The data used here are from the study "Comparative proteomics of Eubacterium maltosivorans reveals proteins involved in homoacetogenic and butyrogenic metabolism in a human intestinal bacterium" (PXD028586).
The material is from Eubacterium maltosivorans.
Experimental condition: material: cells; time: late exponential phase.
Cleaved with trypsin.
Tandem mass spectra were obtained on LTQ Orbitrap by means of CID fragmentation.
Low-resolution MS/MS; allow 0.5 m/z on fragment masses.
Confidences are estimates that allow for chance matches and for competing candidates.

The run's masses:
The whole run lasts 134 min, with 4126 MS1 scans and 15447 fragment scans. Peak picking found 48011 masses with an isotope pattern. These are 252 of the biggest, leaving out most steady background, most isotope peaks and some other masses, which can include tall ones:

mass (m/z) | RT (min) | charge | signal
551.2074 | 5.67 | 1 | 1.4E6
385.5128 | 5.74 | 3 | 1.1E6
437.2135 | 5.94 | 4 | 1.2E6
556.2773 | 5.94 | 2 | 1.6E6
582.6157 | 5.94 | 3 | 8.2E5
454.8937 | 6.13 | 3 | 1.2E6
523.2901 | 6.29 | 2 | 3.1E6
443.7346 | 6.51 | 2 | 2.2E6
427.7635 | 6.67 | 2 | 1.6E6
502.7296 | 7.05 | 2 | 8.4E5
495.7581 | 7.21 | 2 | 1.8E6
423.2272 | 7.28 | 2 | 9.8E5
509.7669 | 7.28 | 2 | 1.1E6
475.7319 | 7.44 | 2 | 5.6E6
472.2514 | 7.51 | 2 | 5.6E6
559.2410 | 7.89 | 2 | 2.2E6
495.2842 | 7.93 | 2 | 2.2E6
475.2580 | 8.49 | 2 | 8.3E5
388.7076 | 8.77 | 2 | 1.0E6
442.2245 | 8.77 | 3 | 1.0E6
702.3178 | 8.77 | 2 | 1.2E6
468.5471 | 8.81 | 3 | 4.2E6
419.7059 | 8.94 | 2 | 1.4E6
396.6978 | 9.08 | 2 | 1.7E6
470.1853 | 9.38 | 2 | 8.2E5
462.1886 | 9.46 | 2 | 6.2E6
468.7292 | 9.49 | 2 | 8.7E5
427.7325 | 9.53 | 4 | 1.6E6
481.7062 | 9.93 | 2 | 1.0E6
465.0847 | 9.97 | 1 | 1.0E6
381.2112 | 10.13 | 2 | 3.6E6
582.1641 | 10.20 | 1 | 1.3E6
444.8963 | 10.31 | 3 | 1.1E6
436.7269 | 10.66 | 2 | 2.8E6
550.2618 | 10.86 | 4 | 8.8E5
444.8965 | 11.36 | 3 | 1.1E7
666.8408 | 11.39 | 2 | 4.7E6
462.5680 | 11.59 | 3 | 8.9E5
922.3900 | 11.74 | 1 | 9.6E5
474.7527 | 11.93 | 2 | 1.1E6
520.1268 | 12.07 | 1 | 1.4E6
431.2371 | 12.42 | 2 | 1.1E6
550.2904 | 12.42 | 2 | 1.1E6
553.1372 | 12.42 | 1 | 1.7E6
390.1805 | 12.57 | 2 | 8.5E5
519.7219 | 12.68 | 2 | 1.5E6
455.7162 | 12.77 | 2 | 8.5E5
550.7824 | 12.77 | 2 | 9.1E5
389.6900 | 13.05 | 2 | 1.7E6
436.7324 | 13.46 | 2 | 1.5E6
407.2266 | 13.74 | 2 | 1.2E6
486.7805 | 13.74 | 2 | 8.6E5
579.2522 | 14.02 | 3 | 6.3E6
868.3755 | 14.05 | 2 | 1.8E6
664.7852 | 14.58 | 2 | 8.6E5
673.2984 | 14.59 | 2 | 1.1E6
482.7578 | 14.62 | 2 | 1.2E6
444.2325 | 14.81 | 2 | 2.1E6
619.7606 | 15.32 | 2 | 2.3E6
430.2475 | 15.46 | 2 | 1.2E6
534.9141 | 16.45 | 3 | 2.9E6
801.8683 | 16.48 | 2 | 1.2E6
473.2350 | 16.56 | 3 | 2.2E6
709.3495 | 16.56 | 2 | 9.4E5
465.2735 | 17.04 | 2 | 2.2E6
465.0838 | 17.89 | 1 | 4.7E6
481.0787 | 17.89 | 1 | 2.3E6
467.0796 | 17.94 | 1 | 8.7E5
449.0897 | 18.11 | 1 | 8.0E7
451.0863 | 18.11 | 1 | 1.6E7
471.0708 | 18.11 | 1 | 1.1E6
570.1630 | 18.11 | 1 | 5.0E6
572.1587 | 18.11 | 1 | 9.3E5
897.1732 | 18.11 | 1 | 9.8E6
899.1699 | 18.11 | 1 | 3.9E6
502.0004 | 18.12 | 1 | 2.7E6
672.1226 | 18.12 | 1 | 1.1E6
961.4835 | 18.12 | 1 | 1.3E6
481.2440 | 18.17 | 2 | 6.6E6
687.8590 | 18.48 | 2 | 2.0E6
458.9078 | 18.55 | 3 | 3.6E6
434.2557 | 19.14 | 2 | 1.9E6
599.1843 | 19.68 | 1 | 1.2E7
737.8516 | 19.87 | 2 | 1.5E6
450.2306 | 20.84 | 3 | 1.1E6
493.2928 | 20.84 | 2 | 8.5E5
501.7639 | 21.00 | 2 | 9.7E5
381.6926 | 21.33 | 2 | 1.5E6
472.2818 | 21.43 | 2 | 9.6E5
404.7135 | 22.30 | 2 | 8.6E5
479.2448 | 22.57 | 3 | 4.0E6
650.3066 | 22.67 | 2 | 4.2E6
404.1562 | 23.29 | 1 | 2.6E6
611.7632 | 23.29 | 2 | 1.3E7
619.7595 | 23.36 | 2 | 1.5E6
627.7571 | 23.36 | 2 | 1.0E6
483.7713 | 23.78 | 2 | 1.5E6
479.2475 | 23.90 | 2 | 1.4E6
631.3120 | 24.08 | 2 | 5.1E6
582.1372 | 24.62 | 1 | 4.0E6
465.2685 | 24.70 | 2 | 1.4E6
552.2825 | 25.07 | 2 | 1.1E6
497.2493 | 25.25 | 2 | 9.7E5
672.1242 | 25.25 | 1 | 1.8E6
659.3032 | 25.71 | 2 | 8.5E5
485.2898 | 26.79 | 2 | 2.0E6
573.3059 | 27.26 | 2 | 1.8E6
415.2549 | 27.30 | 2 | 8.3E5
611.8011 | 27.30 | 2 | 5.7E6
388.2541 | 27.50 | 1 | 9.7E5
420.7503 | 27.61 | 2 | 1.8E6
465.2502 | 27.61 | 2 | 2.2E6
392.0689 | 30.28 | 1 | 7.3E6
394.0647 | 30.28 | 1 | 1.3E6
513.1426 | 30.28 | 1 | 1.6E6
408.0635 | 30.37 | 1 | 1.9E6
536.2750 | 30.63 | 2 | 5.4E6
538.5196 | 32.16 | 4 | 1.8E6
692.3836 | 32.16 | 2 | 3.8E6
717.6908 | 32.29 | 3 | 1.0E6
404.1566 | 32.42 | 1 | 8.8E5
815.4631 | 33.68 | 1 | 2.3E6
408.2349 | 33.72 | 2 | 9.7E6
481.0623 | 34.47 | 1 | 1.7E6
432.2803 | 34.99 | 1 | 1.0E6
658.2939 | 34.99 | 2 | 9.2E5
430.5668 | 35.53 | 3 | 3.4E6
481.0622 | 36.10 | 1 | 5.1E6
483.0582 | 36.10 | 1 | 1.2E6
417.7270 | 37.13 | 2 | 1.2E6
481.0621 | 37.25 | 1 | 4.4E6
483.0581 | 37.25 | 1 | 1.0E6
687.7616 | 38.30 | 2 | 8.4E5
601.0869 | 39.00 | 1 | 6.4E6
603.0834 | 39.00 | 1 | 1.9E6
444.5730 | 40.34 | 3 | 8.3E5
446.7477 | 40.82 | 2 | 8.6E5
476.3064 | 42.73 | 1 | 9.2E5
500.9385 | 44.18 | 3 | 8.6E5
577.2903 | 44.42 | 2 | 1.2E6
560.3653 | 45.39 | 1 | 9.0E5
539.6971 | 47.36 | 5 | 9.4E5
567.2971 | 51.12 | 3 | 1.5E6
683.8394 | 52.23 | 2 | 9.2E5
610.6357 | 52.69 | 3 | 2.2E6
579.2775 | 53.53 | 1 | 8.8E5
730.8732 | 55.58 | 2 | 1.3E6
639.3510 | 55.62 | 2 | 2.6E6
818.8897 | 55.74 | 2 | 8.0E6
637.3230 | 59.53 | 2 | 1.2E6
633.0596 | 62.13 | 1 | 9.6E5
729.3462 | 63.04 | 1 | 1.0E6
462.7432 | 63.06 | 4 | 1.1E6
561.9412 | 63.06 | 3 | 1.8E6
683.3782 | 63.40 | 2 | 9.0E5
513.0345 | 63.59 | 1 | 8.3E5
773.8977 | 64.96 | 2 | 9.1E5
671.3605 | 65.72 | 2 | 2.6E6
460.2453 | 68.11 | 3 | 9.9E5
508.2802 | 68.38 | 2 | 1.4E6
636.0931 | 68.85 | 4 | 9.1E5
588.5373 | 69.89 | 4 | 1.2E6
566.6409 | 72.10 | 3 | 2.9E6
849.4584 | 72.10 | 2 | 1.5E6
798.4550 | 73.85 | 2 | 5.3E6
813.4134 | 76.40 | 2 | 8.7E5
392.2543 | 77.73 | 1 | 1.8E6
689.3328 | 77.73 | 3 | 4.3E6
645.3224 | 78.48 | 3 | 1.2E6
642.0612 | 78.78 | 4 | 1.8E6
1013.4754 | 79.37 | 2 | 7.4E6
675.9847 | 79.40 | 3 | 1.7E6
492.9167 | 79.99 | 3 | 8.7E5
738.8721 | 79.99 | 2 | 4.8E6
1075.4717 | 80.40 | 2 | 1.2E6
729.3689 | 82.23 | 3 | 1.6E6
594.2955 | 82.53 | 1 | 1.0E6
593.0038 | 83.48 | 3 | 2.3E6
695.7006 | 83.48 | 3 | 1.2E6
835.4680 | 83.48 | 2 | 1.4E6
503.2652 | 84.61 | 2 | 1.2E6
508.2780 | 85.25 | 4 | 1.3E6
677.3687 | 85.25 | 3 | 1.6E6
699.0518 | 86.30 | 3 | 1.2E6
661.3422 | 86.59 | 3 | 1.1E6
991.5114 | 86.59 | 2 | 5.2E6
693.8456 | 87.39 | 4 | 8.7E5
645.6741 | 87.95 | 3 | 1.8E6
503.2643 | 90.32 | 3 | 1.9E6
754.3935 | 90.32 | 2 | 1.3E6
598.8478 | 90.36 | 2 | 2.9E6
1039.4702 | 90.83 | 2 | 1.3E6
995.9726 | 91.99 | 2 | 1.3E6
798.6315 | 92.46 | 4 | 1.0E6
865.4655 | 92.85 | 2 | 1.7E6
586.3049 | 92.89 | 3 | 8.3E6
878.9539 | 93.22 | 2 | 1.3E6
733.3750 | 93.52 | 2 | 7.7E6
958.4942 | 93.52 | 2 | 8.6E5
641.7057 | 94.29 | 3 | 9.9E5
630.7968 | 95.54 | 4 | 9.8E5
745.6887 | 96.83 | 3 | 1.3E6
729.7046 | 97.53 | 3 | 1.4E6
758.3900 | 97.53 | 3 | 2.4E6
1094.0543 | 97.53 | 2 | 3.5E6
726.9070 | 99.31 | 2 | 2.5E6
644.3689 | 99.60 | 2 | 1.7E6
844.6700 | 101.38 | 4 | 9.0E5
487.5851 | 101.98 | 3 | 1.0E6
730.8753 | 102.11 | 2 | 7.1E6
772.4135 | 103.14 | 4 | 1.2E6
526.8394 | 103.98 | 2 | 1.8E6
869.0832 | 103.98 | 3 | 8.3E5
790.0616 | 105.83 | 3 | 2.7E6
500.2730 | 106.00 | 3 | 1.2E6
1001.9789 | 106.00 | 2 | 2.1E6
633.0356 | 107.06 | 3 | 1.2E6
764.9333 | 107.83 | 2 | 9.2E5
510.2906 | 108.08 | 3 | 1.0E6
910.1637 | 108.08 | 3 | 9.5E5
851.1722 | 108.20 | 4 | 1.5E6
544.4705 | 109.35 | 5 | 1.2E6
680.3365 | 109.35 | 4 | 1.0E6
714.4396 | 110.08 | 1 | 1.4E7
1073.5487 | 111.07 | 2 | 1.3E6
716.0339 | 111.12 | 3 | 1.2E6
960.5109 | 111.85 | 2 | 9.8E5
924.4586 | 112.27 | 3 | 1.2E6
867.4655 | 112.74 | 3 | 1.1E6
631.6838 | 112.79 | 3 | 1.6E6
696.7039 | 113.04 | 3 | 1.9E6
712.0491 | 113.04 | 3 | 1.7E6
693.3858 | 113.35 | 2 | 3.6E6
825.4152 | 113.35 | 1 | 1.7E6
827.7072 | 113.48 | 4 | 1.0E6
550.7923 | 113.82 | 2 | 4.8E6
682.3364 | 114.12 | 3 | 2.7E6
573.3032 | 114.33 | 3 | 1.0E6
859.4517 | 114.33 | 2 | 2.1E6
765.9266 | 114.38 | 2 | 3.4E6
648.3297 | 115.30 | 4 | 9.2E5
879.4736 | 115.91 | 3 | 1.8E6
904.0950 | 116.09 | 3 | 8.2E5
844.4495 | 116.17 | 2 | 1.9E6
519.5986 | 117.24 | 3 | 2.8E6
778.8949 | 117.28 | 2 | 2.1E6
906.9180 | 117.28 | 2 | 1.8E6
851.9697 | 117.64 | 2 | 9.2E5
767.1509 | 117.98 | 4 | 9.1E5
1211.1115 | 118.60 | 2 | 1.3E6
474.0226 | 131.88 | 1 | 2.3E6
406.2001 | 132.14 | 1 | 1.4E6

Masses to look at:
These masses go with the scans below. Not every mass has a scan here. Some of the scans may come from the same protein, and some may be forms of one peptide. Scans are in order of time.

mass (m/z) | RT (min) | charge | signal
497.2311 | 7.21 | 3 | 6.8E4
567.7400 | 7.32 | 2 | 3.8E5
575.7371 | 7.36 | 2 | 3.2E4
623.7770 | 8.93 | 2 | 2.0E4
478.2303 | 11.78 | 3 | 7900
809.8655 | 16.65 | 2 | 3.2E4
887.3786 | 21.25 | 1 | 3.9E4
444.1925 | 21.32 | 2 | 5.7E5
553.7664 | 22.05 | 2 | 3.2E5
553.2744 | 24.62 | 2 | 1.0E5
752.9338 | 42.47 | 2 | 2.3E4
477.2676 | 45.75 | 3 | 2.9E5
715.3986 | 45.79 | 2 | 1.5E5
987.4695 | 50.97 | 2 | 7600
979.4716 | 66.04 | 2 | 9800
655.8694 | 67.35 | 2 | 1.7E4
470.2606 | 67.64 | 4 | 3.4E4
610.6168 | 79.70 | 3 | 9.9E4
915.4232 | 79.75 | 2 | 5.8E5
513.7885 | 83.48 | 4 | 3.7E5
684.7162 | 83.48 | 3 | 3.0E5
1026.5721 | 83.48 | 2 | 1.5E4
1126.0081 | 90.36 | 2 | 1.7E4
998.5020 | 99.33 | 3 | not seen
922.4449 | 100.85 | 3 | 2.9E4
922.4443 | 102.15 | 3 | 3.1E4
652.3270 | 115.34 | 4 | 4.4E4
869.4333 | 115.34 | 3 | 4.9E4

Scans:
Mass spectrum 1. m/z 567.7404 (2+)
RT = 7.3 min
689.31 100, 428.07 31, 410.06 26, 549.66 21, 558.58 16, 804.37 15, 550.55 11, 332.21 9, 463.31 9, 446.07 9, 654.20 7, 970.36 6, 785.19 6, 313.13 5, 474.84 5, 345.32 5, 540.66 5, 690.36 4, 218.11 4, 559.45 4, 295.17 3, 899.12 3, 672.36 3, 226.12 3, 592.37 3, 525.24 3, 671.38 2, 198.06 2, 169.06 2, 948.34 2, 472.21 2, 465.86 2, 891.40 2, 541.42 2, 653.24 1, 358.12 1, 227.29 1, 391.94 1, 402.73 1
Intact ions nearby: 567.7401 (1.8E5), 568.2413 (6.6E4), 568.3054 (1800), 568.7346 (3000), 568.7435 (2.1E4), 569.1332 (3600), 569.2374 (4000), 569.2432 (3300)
Proposed sequence: EGGSDPEMNAK
Assignment confidence: 99%
Fragment annotation:
169.06: b2-H2O+
218.11: y2+
226.12: b3-H2O+
313.13: b4-H2O+
332.21: y3+
345.32: y6++
428.07: b5-H2O+
446.07: b5+
463.31: y4+
474.84: y9++
525.24: b6-H2O+
558.58: precursor-H2O++
592.37: y5+
654.20: b7-H2O+
671.38: y6-H2O+
689.31: y6+
690.36: y6+ isotope
785.19: b8-H2O+
804.37: y7+
970.36: b10-H2O+

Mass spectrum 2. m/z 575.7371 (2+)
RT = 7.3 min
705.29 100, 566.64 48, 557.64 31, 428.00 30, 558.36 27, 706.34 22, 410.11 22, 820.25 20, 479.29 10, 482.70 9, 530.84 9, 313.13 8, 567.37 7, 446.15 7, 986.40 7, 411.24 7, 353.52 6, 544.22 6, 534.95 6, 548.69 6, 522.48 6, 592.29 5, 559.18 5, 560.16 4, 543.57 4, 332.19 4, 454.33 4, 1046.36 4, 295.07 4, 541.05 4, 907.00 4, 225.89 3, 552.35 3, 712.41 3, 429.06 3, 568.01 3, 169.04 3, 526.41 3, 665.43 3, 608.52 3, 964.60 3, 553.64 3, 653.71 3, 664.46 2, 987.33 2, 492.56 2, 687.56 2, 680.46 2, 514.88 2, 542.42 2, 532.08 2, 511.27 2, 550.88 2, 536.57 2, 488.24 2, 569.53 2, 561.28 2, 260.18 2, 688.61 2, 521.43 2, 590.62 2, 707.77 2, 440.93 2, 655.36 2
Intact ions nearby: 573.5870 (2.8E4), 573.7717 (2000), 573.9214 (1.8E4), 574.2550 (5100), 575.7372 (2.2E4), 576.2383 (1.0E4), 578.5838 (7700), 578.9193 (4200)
Against scan 1, the neutral mass is about 15.99 Da heavier. The peaks in common include scan 1's b5+ and y3+. Moved by the same mass, divided by the ion's charge: that scan's y4+ to 479.29, y6+ to 705.29, y7+ to 820.25, y9++ to 482.70.
Proposed sequence: EGGSDPEM[+15.9949]NAK
Assignment confidence: 99%
Fragment annotation:
169.04: b2-H2O+
313.13: b4-H2O+
332.19: y3+
428.00: b5-H2O+
429.06: b5-H2O+ isotope
446.15: b5+
479.29: y4+
482.70: y9++
566.64: precursor-H2O++
705.29: y6+
706.34: y6+ isotope
820.25: y7+
986.40: b10-H2O+

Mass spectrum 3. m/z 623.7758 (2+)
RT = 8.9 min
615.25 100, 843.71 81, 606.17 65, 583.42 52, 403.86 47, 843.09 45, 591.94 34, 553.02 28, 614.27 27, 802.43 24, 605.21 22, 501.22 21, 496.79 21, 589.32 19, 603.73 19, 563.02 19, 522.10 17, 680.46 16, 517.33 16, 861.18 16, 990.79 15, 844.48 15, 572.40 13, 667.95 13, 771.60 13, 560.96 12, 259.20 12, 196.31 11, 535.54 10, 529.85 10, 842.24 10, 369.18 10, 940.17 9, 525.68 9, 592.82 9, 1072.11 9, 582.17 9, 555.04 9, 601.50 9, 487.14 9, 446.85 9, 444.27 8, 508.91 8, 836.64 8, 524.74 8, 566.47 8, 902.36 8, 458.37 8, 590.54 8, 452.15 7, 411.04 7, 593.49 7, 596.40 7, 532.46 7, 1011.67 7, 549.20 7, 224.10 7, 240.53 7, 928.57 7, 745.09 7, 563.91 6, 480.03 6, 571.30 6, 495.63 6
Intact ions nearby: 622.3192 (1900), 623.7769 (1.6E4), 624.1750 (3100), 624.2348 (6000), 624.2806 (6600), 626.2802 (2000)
Proposed sequence: AANM[+15.9949]PNDNIDR
Assignment confidence: 99%
Fragment annotation:
495.63: y8++
501.22: b5+
517.33: y4+
553.02: y9++
843.71: y7+

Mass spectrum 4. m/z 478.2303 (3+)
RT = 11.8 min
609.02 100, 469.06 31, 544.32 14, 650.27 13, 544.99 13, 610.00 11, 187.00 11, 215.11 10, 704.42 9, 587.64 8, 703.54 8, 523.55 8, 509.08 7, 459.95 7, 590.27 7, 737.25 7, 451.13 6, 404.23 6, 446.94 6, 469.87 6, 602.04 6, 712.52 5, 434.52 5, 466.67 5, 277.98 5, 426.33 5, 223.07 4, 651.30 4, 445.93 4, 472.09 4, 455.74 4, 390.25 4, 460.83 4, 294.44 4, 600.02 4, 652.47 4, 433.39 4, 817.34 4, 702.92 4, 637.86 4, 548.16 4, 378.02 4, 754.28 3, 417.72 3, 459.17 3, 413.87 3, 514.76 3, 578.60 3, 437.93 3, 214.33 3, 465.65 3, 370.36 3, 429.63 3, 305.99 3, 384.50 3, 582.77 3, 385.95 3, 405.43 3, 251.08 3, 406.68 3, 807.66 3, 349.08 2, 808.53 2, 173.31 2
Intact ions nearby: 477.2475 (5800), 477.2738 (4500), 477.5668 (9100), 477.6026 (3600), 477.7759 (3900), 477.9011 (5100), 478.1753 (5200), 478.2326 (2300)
Proposed sequence: MHSNM[+15.9949]SEVRAVR
Assignment confidence: 35%
Fragment annotation:
544.99: b9++
704.42: b6+

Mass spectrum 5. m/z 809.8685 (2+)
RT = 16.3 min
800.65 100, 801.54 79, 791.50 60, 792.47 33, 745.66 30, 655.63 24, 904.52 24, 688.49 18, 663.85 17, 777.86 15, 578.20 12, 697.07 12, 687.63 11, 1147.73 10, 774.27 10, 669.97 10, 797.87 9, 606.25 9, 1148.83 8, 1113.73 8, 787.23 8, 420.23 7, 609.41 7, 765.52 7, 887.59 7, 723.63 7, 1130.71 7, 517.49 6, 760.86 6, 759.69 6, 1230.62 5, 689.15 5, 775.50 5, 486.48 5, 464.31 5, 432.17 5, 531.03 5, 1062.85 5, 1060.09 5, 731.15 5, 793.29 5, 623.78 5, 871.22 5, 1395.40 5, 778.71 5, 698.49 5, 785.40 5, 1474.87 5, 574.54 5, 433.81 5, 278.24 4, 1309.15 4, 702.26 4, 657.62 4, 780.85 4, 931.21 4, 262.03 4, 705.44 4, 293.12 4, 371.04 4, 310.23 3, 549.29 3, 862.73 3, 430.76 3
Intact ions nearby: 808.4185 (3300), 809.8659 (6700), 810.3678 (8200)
Proposed sequence: not identified

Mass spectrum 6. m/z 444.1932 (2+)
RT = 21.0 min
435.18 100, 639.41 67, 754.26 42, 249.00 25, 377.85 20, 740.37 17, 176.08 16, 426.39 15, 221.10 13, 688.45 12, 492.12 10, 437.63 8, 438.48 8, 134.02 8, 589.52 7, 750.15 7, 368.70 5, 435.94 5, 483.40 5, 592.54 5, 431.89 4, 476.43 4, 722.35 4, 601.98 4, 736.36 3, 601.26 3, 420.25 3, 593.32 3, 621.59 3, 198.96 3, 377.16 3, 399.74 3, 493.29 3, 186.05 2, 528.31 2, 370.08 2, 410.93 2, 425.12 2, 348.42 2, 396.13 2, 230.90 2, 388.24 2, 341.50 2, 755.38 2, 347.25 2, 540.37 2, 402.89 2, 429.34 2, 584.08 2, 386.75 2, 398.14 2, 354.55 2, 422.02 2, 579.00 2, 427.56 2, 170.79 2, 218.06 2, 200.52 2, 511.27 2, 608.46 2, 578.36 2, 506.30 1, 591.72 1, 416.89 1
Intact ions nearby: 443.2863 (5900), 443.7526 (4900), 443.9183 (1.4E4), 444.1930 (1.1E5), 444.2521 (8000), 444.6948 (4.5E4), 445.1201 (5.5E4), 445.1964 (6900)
Proposed sequence: FTKDFDD
Assignment confidence: 99%
Fragment annotation:
134.02: y1+
221.10: a2+
249.00: y2+ or b2+
377.16: b3+
377.85: b6++
396.13: y3+
435.18: precursor-H2O++
492.12: b4+
493.29: b4+ isotope
639.41: y5+ or b5+
722.35: y6-H2O+
736.36: b6-H2O+
740.37: y6+
754.26: b6+
755.38: b6+ isotope

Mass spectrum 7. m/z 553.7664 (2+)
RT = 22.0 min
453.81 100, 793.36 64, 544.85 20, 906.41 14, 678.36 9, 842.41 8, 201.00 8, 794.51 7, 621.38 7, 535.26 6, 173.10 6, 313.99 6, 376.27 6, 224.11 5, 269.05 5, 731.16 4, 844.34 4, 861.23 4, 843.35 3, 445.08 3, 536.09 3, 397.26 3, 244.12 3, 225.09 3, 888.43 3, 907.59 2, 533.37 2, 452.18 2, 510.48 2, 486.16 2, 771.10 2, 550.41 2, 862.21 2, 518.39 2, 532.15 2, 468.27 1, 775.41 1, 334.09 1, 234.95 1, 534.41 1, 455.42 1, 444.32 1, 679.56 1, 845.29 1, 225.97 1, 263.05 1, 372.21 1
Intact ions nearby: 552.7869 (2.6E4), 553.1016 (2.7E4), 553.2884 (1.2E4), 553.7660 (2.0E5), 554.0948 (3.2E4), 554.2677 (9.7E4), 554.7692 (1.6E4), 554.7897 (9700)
Proposed sequence: SLLN[+0.9840]GAC[+71.0371]GGSR
Assignment confidence: 99%
Fragment annotation:
173.10: a2+
201.00: b2+
244.12: y2-H2O+
376.27: y4+
397.26: y8++
453.81: y9++
533.37: y5-NH3+
544.85: precursor-H2O++
621.38: y6+
678.36: y7+
731.16: b7+
793.36: y8+
794.51: y8+ isotope
888.43: y9-H2O+
906.41: y9+
907.59: y9+ isotope

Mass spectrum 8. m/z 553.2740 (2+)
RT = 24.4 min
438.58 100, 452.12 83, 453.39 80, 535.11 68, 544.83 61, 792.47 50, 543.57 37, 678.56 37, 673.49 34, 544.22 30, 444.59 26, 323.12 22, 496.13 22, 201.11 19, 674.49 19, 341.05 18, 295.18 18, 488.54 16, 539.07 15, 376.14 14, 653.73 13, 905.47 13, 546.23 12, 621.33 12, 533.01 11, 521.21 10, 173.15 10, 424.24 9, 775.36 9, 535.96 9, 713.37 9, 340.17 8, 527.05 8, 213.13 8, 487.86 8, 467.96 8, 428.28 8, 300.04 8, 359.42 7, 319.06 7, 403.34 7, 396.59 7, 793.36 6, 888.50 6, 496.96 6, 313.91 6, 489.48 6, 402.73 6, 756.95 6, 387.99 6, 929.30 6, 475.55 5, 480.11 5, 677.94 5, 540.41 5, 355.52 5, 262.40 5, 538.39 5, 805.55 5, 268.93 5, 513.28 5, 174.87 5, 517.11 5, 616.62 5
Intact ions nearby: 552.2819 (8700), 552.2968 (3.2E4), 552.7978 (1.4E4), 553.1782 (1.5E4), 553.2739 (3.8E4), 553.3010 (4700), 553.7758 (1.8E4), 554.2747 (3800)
Against scan 7, this peptide measures about 0.98 Da lighter. The peaks in common include scan 7's b2+, y4+, y6+, y7+ and y9++.
Proposed sequence: SLLNGAC[+71.0371]GGSR
Assignment confidence: 99%
Fragment annotation:
173.15: a2+
201.11: b2+
319.06: y3+
376.14: y4+
428.28: b4+
453.39: y9++
538.39: b6-H2O+
544.22: precursor-H2O++
621.33: y6+
678.56: y7+
713.37: b7-NH3+
775.36: y8-NH3+
792.47: y8+
793.36: y8+ isotope
888.50: y9-NH3+
905.47: y9+

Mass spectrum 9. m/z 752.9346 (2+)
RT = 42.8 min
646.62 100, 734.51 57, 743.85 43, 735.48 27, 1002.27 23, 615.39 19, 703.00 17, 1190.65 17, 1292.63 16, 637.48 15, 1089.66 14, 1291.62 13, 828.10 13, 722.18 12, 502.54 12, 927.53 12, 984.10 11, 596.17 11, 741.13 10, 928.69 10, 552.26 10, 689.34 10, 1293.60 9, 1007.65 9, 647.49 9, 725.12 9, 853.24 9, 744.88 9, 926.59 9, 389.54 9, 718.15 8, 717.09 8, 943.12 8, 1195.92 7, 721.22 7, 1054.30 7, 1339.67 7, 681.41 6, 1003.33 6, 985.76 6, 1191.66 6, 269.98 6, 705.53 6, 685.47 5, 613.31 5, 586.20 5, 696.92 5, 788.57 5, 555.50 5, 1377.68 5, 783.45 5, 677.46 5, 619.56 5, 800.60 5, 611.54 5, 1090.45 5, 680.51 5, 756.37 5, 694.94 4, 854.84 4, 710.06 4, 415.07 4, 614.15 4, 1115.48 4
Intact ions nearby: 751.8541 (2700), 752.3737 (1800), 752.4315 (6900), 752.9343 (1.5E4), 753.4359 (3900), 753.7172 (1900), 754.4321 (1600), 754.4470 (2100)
Proposed sequence: VLTTSC[+71.0371]NVLLNKK selected as M+1
Assignment confidence: 99%
Fragment annotation:
502.54: y4+ or b5+
596.17: y10++
615.39: y5+
637.48: y11-H2O++
646.62: y11++
703.00: y12++
743.85: precursor-H2O++
1002.27: b9+ or y8+
1089.66: y9+
1115.48: b10+
1190.65: y10+
1191.66: y10+ isotope
1291.62: y11+
1339.67: b12-H2O+

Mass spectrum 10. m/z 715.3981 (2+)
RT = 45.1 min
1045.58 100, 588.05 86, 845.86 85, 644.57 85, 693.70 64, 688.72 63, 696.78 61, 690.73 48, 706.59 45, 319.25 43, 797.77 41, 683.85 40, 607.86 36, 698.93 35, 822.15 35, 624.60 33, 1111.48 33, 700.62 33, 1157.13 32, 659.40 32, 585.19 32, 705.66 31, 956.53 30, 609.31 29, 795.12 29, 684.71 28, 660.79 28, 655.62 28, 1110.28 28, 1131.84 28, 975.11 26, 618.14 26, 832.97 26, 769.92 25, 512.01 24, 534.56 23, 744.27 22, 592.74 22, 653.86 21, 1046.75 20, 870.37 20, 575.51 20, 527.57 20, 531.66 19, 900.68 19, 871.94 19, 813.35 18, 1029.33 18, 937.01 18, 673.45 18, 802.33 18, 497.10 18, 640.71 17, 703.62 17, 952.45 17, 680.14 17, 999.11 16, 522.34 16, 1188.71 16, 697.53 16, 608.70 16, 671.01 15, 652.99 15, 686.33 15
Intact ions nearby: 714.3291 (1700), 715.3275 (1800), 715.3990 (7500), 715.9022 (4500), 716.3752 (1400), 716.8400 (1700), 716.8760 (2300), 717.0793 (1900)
Proposed sequence: AALEAEGKEVLATK
Assignment confidence: 99%
Fragment annotation:
319.25: y3+
585.19: b6+
588.05: y11++
644.57: y12++
680.14: y13++
706.59: precursor-H2O++
956.53: y9-H2O+
1045.58: y10+
1046.75: y10+ isotope
1111.48: b11+

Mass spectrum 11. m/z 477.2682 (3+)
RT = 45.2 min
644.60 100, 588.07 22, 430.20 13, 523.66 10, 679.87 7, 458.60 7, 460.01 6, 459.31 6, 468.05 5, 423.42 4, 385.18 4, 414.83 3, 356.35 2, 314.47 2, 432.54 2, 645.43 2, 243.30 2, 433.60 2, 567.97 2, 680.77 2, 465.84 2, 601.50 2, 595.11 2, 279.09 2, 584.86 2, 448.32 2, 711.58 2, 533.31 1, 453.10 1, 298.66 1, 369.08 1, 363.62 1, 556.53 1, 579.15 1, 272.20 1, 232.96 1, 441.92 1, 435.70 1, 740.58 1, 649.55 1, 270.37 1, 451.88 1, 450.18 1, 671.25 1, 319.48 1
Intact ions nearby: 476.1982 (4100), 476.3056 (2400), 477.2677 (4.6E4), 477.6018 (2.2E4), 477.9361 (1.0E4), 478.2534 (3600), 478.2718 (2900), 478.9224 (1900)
The same neutral mass as scan 10, at another charge and at about the same time. Recurring here: scan 10's y11++, y12++ and y13++.
Proposed sequence: AALEAEGKEVLATK
Assignment confidence: 99%
Fragment annotation:
385.18: b4+
423.42: y8++
430.20: y12+++
523.66: y10++
588.07: y11++
644.60: y12++
679.87: y13++

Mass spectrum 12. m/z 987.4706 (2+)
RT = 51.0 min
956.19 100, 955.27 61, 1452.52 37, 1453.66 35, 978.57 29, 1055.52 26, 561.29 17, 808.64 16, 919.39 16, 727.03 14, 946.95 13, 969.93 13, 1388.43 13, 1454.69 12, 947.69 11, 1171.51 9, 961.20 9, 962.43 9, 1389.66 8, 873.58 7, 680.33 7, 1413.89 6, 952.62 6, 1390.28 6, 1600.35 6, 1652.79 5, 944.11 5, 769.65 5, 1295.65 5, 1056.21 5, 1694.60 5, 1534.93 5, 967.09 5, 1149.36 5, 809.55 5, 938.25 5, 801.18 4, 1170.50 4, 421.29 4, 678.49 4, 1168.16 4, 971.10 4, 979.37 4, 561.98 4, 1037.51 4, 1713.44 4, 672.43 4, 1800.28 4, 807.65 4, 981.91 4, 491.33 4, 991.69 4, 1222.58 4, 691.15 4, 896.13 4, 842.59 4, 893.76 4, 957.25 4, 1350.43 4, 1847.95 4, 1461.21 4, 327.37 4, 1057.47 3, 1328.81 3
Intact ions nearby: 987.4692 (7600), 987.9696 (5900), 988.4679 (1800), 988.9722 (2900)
Proposed sequence: KETYPANDTM[+15.9949]FVGETVR
Assignment confidence: 99%
Fragment annotation:
561.29: y5+
672.43: b6-H2O+
678.49: y12++
727.03: y13++
808.64: y14++
919.39: b8+
978.57: precursor-H2O++
1037.51: y9-H2O+
1055.52: y9+
1170.50: y10+
1452.52: y13+
1453.66: y13+ isotope

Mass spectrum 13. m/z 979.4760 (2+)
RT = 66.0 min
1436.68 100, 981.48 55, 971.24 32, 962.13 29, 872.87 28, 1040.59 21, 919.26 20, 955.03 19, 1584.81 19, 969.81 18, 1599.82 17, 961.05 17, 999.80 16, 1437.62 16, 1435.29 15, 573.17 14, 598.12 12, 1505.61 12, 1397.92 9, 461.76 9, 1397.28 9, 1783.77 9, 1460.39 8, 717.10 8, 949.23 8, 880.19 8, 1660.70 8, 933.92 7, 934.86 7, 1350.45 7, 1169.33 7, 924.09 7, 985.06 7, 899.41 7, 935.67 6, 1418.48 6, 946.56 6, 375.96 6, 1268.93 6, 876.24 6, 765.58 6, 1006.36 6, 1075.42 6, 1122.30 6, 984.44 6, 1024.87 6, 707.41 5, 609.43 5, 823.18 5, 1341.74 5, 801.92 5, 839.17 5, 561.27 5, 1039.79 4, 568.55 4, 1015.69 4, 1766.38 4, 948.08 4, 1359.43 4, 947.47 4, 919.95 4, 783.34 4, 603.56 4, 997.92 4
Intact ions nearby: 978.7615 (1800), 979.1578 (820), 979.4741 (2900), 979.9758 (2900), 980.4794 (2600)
Compared with scan 12, the neutral mass is about 15.99 Da lighter. Shared peaks include that scan's b8+ and y5+. Moved by the same mass: scan 12's y13+ to 1436.68.
Proposed sequence: KETYPANDTMFVGETVR
Assignment confidence: 90%
Fragment annotation:
561.27: y5+
919.26: b8+
1436.68: y13+
1599.82: y14+
1783.77: b16+

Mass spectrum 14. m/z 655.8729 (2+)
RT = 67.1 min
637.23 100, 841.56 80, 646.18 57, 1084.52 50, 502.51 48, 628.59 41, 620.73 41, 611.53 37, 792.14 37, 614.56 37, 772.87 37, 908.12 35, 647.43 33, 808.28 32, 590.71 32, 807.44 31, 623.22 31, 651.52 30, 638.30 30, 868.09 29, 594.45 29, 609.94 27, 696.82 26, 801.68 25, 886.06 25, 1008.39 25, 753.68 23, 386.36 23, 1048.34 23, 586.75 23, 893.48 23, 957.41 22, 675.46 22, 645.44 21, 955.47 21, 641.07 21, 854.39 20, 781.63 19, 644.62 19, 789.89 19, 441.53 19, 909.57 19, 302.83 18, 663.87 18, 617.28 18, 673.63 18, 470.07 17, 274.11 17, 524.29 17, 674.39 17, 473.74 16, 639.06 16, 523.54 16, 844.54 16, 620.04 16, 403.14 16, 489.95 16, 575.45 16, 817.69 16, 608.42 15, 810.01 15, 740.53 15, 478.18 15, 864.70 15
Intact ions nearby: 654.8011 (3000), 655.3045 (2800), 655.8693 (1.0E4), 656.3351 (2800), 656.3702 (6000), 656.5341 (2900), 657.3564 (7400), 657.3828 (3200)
Proposed sequence: ILENPEIVEVR
Assignment confidence: 99%
Fragment annotation:
274.11: y2+
386.36: y3-NH3+
403.14: y3+
502.51: y4+
841.56: y7+
955.47: y8+
1084.52: y9+

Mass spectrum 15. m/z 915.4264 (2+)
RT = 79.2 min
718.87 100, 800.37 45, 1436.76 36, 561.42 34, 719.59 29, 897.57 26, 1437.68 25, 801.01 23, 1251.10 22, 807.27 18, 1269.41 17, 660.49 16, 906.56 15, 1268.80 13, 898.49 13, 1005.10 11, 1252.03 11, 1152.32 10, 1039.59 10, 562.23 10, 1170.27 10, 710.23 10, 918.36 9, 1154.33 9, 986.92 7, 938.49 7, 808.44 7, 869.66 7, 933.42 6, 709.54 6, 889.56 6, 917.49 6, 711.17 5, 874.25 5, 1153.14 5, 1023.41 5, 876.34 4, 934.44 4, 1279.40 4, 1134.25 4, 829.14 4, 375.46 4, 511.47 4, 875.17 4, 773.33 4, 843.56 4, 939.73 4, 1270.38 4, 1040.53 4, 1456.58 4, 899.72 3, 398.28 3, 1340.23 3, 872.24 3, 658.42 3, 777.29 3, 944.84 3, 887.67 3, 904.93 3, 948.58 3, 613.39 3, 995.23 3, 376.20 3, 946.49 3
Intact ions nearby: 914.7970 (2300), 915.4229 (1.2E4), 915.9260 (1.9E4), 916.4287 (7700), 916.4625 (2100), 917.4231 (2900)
Proposed sequence: ETYPANDTMFVGETVR
Assignment confidence: 99%
Fragment annotation:
376.20: b3-H2O+
561.42: y5+
658.42: b6-H2O+
660.49: y6+
718.87: y13++
773.33: b7-H2O+
800.37: y14++
807.27: y7+
808.44: y7+ isotope
874.25: b8-H2O+
875.17: b8-H2O+ isotope
906.56: precursor-H2O++
938.49: y8+
1023.41: b9+
1039.59: y9+
1040.53: y9+ isotope
1152.32: b10-H2O+
1153.14: b10-H2O+ isotope
1154.33: y10+
1170.27: b10+
1268.80: y11+
1269.41: b11+
1270.38: b11+ isotope
1436.76: y13+

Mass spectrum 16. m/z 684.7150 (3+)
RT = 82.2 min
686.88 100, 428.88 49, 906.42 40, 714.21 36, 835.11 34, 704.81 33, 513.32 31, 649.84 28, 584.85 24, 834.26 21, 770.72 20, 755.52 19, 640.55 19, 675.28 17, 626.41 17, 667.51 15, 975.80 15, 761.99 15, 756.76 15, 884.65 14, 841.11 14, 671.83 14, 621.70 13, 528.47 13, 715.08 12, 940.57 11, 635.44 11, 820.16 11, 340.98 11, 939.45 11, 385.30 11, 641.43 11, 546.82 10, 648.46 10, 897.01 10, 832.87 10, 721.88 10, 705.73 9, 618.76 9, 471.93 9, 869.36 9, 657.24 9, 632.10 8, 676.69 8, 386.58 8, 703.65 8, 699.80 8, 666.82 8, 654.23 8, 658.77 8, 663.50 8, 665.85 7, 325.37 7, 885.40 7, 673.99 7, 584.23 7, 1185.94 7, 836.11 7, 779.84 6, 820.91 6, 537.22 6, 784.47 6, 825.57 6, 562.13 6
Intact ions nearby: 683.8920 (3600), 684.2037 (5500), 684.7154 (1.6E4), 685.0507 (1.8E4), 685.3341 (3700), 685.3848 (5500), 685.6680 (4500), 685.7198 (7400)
Proposed sequence: LKEQGKEELLEEIQPLR
Assignment confidence: 99%
Fragment annotation:
385.30: y3+
471.93: b8++
513.32: y4+
528.47: b9++
584.85: b10++
626.41: y5+
640.55: b11-H2O++
649.84: b11++
667.51: b6-NH3+
704.81: b12-H2O++
714.21: b12++
755.52: y6+
770.72: b13++
825.57: b14-H2O++
884.65: y7+
906.42: y15++
939.45: b16++

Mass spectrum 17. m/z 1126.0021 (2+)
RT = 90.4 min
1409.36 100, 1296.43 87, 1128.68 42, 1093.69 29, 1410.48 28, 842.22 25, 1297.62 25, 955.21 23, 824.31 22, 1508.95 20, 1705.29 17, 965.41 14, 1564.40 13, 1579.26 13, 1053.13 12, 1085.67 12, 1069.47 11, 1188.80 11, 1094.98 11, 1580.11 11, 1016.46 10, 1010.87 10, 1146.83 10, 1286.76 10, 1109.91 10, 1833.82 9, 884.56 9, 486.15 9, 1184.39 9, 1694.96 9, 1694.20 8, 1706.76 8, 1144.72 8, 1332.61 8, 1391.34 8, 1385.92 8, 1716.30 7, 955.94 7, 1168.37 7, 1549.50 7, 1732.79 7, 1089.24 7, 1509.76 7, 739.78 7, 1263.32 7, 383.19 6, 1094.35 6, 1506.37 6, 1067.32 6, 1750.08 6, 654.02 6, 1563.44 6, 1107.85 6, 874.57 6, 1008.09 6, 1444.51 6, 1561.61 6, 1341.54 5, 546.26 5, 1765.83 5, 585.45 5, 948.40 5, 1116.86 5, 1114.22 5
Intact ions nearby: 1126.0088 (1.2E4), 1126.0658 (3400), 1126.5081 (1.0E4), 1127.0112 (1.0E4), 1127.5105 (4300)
Proposed sequence: GELADADAVLC[+71.0371]MAC[+71.0371]GDGVQTVA
Assignment confidence: 45%
Fragment annotation:
486.15: b5+
654.02: b7-H2O+
824.31: b9-H2O+
842.22: b9+
955.21: b10+
1116.86: precursor-H2O++
1296.43: y12+
1297.62: y12+ isotope
1391.34: y13-H2O+
1409.36: y13+
1410.48: y13+ isotope
1561.61: y15-H2O+
1765.83: y17+
1833.82: b18+

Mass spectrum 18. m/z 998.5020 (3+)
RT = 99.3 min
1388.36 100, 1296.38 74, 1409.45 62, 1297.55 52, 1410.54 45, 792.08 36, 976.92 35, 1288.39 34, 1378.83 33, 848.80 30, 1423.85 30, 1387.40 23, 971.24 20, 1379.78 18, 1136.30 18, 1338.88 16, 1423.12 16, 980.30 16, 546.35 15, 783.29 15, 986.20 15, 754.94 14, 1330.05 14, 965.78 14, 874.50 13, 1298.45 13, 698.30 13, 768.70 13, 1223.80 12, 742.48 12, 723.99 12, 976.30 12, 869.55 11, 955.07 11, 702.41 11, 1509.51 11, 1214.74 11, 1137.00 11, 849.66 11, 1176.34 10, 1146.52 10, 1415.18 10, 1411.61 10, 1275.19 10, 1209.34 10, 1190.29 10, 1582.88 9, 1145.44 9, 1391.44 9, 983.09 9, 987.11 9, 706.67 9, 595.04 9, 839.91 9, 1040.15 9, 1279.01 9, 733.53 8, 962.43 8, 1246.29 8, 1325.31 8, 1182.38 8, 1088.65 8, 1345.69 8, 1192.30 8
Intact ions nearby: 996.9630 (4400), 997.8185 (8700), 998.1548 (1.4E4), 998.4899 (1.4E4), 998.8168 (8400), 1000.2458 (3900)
Proposed sequence: ELKEIKGELADADAVLCM[+15.9949]ACGDGVQTVAK
Assignment confidence: 99%
Fragment annotation:
546.35: y5+
702.41: y7+
733.53: b14-H2O++
742.48: b14++
792.08: b15++
848.80: b16++ or y17++
874.50: y9+
1146.52: b22++
1288.39: b25++
1388.36: b27++
1423.85: y28-H2O++ or b28++
1582.88: b15+

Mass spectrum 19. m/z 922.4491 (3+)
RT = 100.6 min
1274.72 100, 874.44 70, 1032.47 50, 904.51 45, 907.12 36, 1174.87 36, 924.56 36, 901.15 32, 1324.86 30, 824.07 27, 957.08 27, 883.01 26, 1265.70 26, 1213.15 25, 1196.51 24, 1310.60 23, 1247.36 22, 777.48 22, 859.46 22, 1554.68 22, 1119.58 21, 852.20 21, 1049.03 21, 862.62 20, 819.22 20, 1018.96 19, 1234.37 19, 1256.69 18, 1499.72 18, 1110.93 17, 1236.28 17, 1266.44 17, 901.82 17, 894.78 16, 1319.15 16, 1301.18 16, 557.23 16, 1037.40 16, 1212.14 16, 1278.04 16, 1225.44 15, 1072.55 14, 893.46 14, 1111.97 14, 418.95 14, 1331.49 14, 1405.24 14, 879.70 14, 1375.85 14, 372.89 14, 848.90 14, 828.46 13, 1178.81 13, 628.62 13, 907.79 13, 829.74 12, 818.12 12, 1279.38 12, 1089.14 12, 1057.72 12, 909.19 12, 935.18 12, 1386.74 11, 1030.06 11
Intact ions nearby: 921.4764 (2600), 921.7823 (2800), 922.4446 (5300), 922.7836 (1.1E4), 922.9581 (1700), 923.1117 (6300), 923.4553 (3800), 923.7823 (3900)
Against scan 18, the neutral mass is about 228.16 Da lighter. Shared peaks include scan 18's y9+. Shifted by that mass, divided by the ion's charge: scan 18's b22++ to 1032.47 (b19++ here), b27++ to 1274.72 (b24++ here).
Proposed sequence: EIKGELADADAVLC[+71.0371]M[+15.9949]AC[+71.0371]GDGVQTVAK
Assignment confidence: 99%
Fragment annotation:
557.23: b5+ or b11++
777.48: y14++
824.07: b15++
828.46: a8+
859.46: b16++
862.62: y16++
874.44: y9+
879.70: y25+++
1032.47: b19++
1110.93: b21++
1119.58: y11+
1174.87: b22++
1225.44: b23++
1265.70: b24-H2O++
1266.44: y12+
1274.72: b24++
1301.18: b25-H2O++
1499.72: b14+

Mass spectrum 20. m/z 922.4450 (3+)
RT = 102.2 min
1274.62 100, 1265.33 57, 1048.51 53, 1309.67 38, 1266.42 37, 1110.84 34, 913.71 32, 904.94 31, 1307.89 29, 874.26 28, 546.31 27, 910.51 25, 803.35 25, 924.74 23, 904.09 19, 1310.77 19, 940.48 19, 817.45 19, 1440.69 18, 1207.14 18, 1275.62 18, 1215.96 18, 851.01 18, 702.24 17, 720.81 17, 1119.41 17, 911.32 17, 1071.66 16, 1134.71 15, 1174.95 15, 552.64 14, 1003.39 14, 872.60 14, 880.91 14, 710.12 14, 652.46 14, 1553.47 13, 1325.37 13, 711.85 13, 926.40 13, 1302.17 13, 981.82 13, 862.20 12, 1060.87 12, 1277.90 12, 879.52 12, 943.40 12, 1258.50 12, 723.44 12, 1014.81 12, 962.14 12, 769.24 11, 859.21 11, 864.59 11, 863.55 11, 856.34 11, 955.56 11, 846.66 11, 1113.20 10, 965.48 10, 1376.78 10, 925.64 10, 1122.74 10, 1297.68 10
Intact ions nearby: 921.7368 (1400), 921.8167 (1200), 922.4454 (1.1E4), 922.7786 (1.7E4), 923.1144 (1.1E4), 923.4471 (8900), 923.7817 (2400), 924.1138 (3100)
Same precursor as scan 19, but 2 min later. Recurring here: that scan's b21++, b22++, b24++, y9+ and y11+.
Proposed sequence: EIKGELADADAVLC[+71.0371]M[+15.9949]AC[+71.0371]GDGVQTVAK
Assignment confidence: 99%
Fragment annotation:
546.31: y5+
702.24: y7+
720.81: y13++
723.44: b7-H2O+
817.45: y8+
856.34: b8+
874.26: y9+
910.51: b9-NH3+
911.32: b9-NH3+ isotope
955.56: y18++
1048.51: y10+
1060.87: b20++
1110.84: b21++
1119.41: y11+
1174.95: b22++
1274.62: b24++
1309.67: y25-H2O++ or b25++
1440.69: y13+

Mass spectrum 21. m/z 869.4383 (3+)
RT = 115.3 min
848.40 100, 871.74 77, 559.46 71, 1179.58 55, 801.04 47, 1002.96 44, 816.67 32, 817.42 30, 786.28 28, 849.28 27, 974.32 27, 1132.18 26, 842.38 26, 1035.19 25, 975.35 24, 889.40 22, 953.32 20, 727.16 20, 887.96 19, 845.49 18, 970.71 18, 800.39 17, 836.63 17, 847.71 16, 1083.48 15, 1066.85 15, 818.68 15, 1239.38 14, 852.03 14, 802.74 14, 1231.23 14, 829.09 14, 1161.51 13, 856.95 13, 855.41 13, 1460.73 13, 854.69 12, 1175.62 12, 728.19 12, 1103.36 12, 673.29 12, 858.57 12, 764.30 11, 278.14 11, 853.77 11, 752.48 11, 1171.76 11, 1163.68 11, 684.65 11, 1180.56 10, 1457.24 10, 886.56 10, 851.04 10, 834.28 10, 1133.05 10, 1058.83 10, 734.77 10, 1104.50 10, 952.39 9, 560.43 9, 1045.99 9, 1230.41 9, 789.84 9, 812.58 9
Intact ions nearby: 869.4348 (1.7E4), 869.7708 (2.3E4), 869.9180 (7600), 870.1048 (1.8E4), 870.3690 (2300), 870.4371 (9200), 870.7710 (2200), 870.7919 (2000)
Proposed sequence: TGGEEEVEAM[+15.9949]KAALEAEGKEVLATK
Assignment confidence: 90%
Fragment annotation:
816.67: b16++ or y23+++
845.49: y8+
953.32: y18++
974.32: b19++ or y9+
1002.96: y19++

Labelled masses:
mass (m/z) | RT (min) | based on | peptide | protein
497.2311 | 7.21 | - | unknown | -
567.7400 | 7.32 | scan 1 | EGGSDPEMNAK | Probable transcriptional regulatory protein CPZ25_005515 (A0A4P9C5Z1)
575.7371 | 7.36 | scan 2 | EGGSDPEM[+15.9949]NAK | Probable transcriptional regulatory protein CPZ25_005515 (A0A4P9C5Z1)
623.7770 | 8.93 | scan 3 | AANM[+15.9949]PNDNIDR | Probable transcriptional regulatory protein CPZ25_005515 (A0A4P9C5Z1)
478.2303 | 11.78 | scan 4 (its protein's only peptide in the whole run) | MHSNM[+15.9949]SEVRAVR (only a guess) | LysR family transcriptional regulator (A0A4P9C685), if the peptide is right (rests on one peptide)
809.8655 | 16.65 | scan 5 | unknown | -
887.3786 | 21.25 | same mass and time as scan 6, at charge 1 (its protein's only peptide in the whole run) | FTKDFDD | Stress-responsive transcriptional regulator PspC (A0A4P9C4Q0) (rests on one peptide)
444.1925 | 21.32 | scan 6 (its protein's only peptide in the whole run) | FTKDFDD | Stress-responsive transcriptional regulator PspC (A0A4P9C4Q0) (rests on one peptide)
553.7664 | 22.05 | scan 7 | SLLN[+0.9840]GAC[+71.0371]GGSR | 5,10-methylenetetrahydrofolate reductase (A0A4P9C970)
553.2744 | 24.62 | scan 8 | SLLNGAC[+71.0371]GGSR | 5,10-methylenetetrahydrofolate reductase (A0A4P9C970)
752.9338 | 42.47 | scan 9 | VLTTSC[+71.0371]NVLLNKK selected as M+1 | 5,10-methylenetetrahydrofolate reductase (A0A4P9C970)
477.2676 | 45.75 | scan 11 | AALEAEGKEVLATK | 5,10-methylenetetrahydrofolate reductase (A0A4P9C970)
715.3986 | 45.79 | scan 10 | AALEAEGKEVLATK | 5,10-methylenetetrahydrofolate reductase (A0A4P9C970)
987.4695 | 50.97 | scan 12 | KETYPANDTM[+15.9949]FVGETVR | 5,10-methylenetetrahydrofolate reductase (A0A4P9C970)
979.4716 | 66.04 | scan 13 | KETYPANDTMFVGETVR | 5,10-methylenetetrahydrofolate reductase (A0A4P9C970)
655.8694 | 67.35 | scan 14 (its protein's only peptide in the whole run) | ILENPEIVEVR | murE (rests on one peptide)
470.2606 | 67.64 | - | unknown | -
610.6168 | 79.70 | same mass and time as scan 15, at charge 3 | ETYPANDTMFVGETVR | 5,10-methylenetetrahydrofolate reductase (A0A4P9C970)
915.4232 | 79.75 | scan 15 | ETYPANDTMFVGETVR | 5,10-methylenetetrahydrofolate reductase (A0A4P9C970)
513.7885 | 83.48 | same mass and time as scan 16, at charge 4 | LKEQGKEELLEEIQPLR | 5,10-methylenetetrahydrofolate reductase (A0A4P9C970)
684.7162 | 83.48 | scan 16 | LKEQGKEELLEEIQPLR | 5,10-methylenetetrahydrofolate reductase (A0A4P9C970)
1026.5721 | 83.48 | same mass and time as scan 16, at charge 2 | LKEQGKEELLEEIQPLR | 5,10-methylenetetrahydrofolate reductase (A0A4P9C970)
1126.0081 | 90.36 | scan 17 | GELADADAVLC[+71.0371]MAC[+71.0371]GDGVQTVA (only a guess) | 5,10-methylenetetrahydrofolate reductase (A0A4P9C970), if the peptide is right
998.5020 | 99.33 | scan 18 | ELKEIKGELADADAVLCM[+15.9949]ACGDGVQTVAK | 5,10-methylenetetrahydrofolate reductase (A0A4P9C970)
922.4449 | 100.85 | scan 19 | EIKGELADADAVLC[+71.0371]M[+15.9949]AC[+71.0371]GDGVQTVAK | 5,10-methylenetetrahydrofolate reductase (A0A4P9C970)
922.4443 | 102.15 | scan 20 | EIKGELADADAVLC[+71.0371]M[+15.9949]AC[+71.0371]GDGVQTVAK | 5,10-methylenetetrahydrofolate reductase (A0A4P9C970)
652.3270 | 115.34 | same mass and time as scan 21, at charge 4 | TGGEEEVEAM[+15.9949]KAALEAEGKEVLATK | 5,10-methylenetetrahydrofolate reductase (A0A4P9C970)
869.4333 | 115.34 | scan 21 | TGGEEEVEAM[+15.9949]KAALEAEGKEVLATK | 5,10-methylenetetrahydrofolate reductase (A0A4P9C970)

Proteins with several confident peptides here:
- Scans 1, 2 and 3: 2 peptides of Probable transcriptional regulatory protein CPZ25_005515 (CPZ25_005515, A0A4P9C5Z1). These scans cover residues 38-48 and 58-68 of its 241 residues.
- Scans 7, 8, 9, 10, 11, 12, 13, 15, 16, 18, 19, 20 and 21: 9 peptides of 5,10-methylenetetrahydrofolate reductase (CPZ25_011930, A0A4P9C970). These scans cover residues 36-102, 106-122, 153-163 and 184-200 of its 221 residues. Scan 17 may belong here too.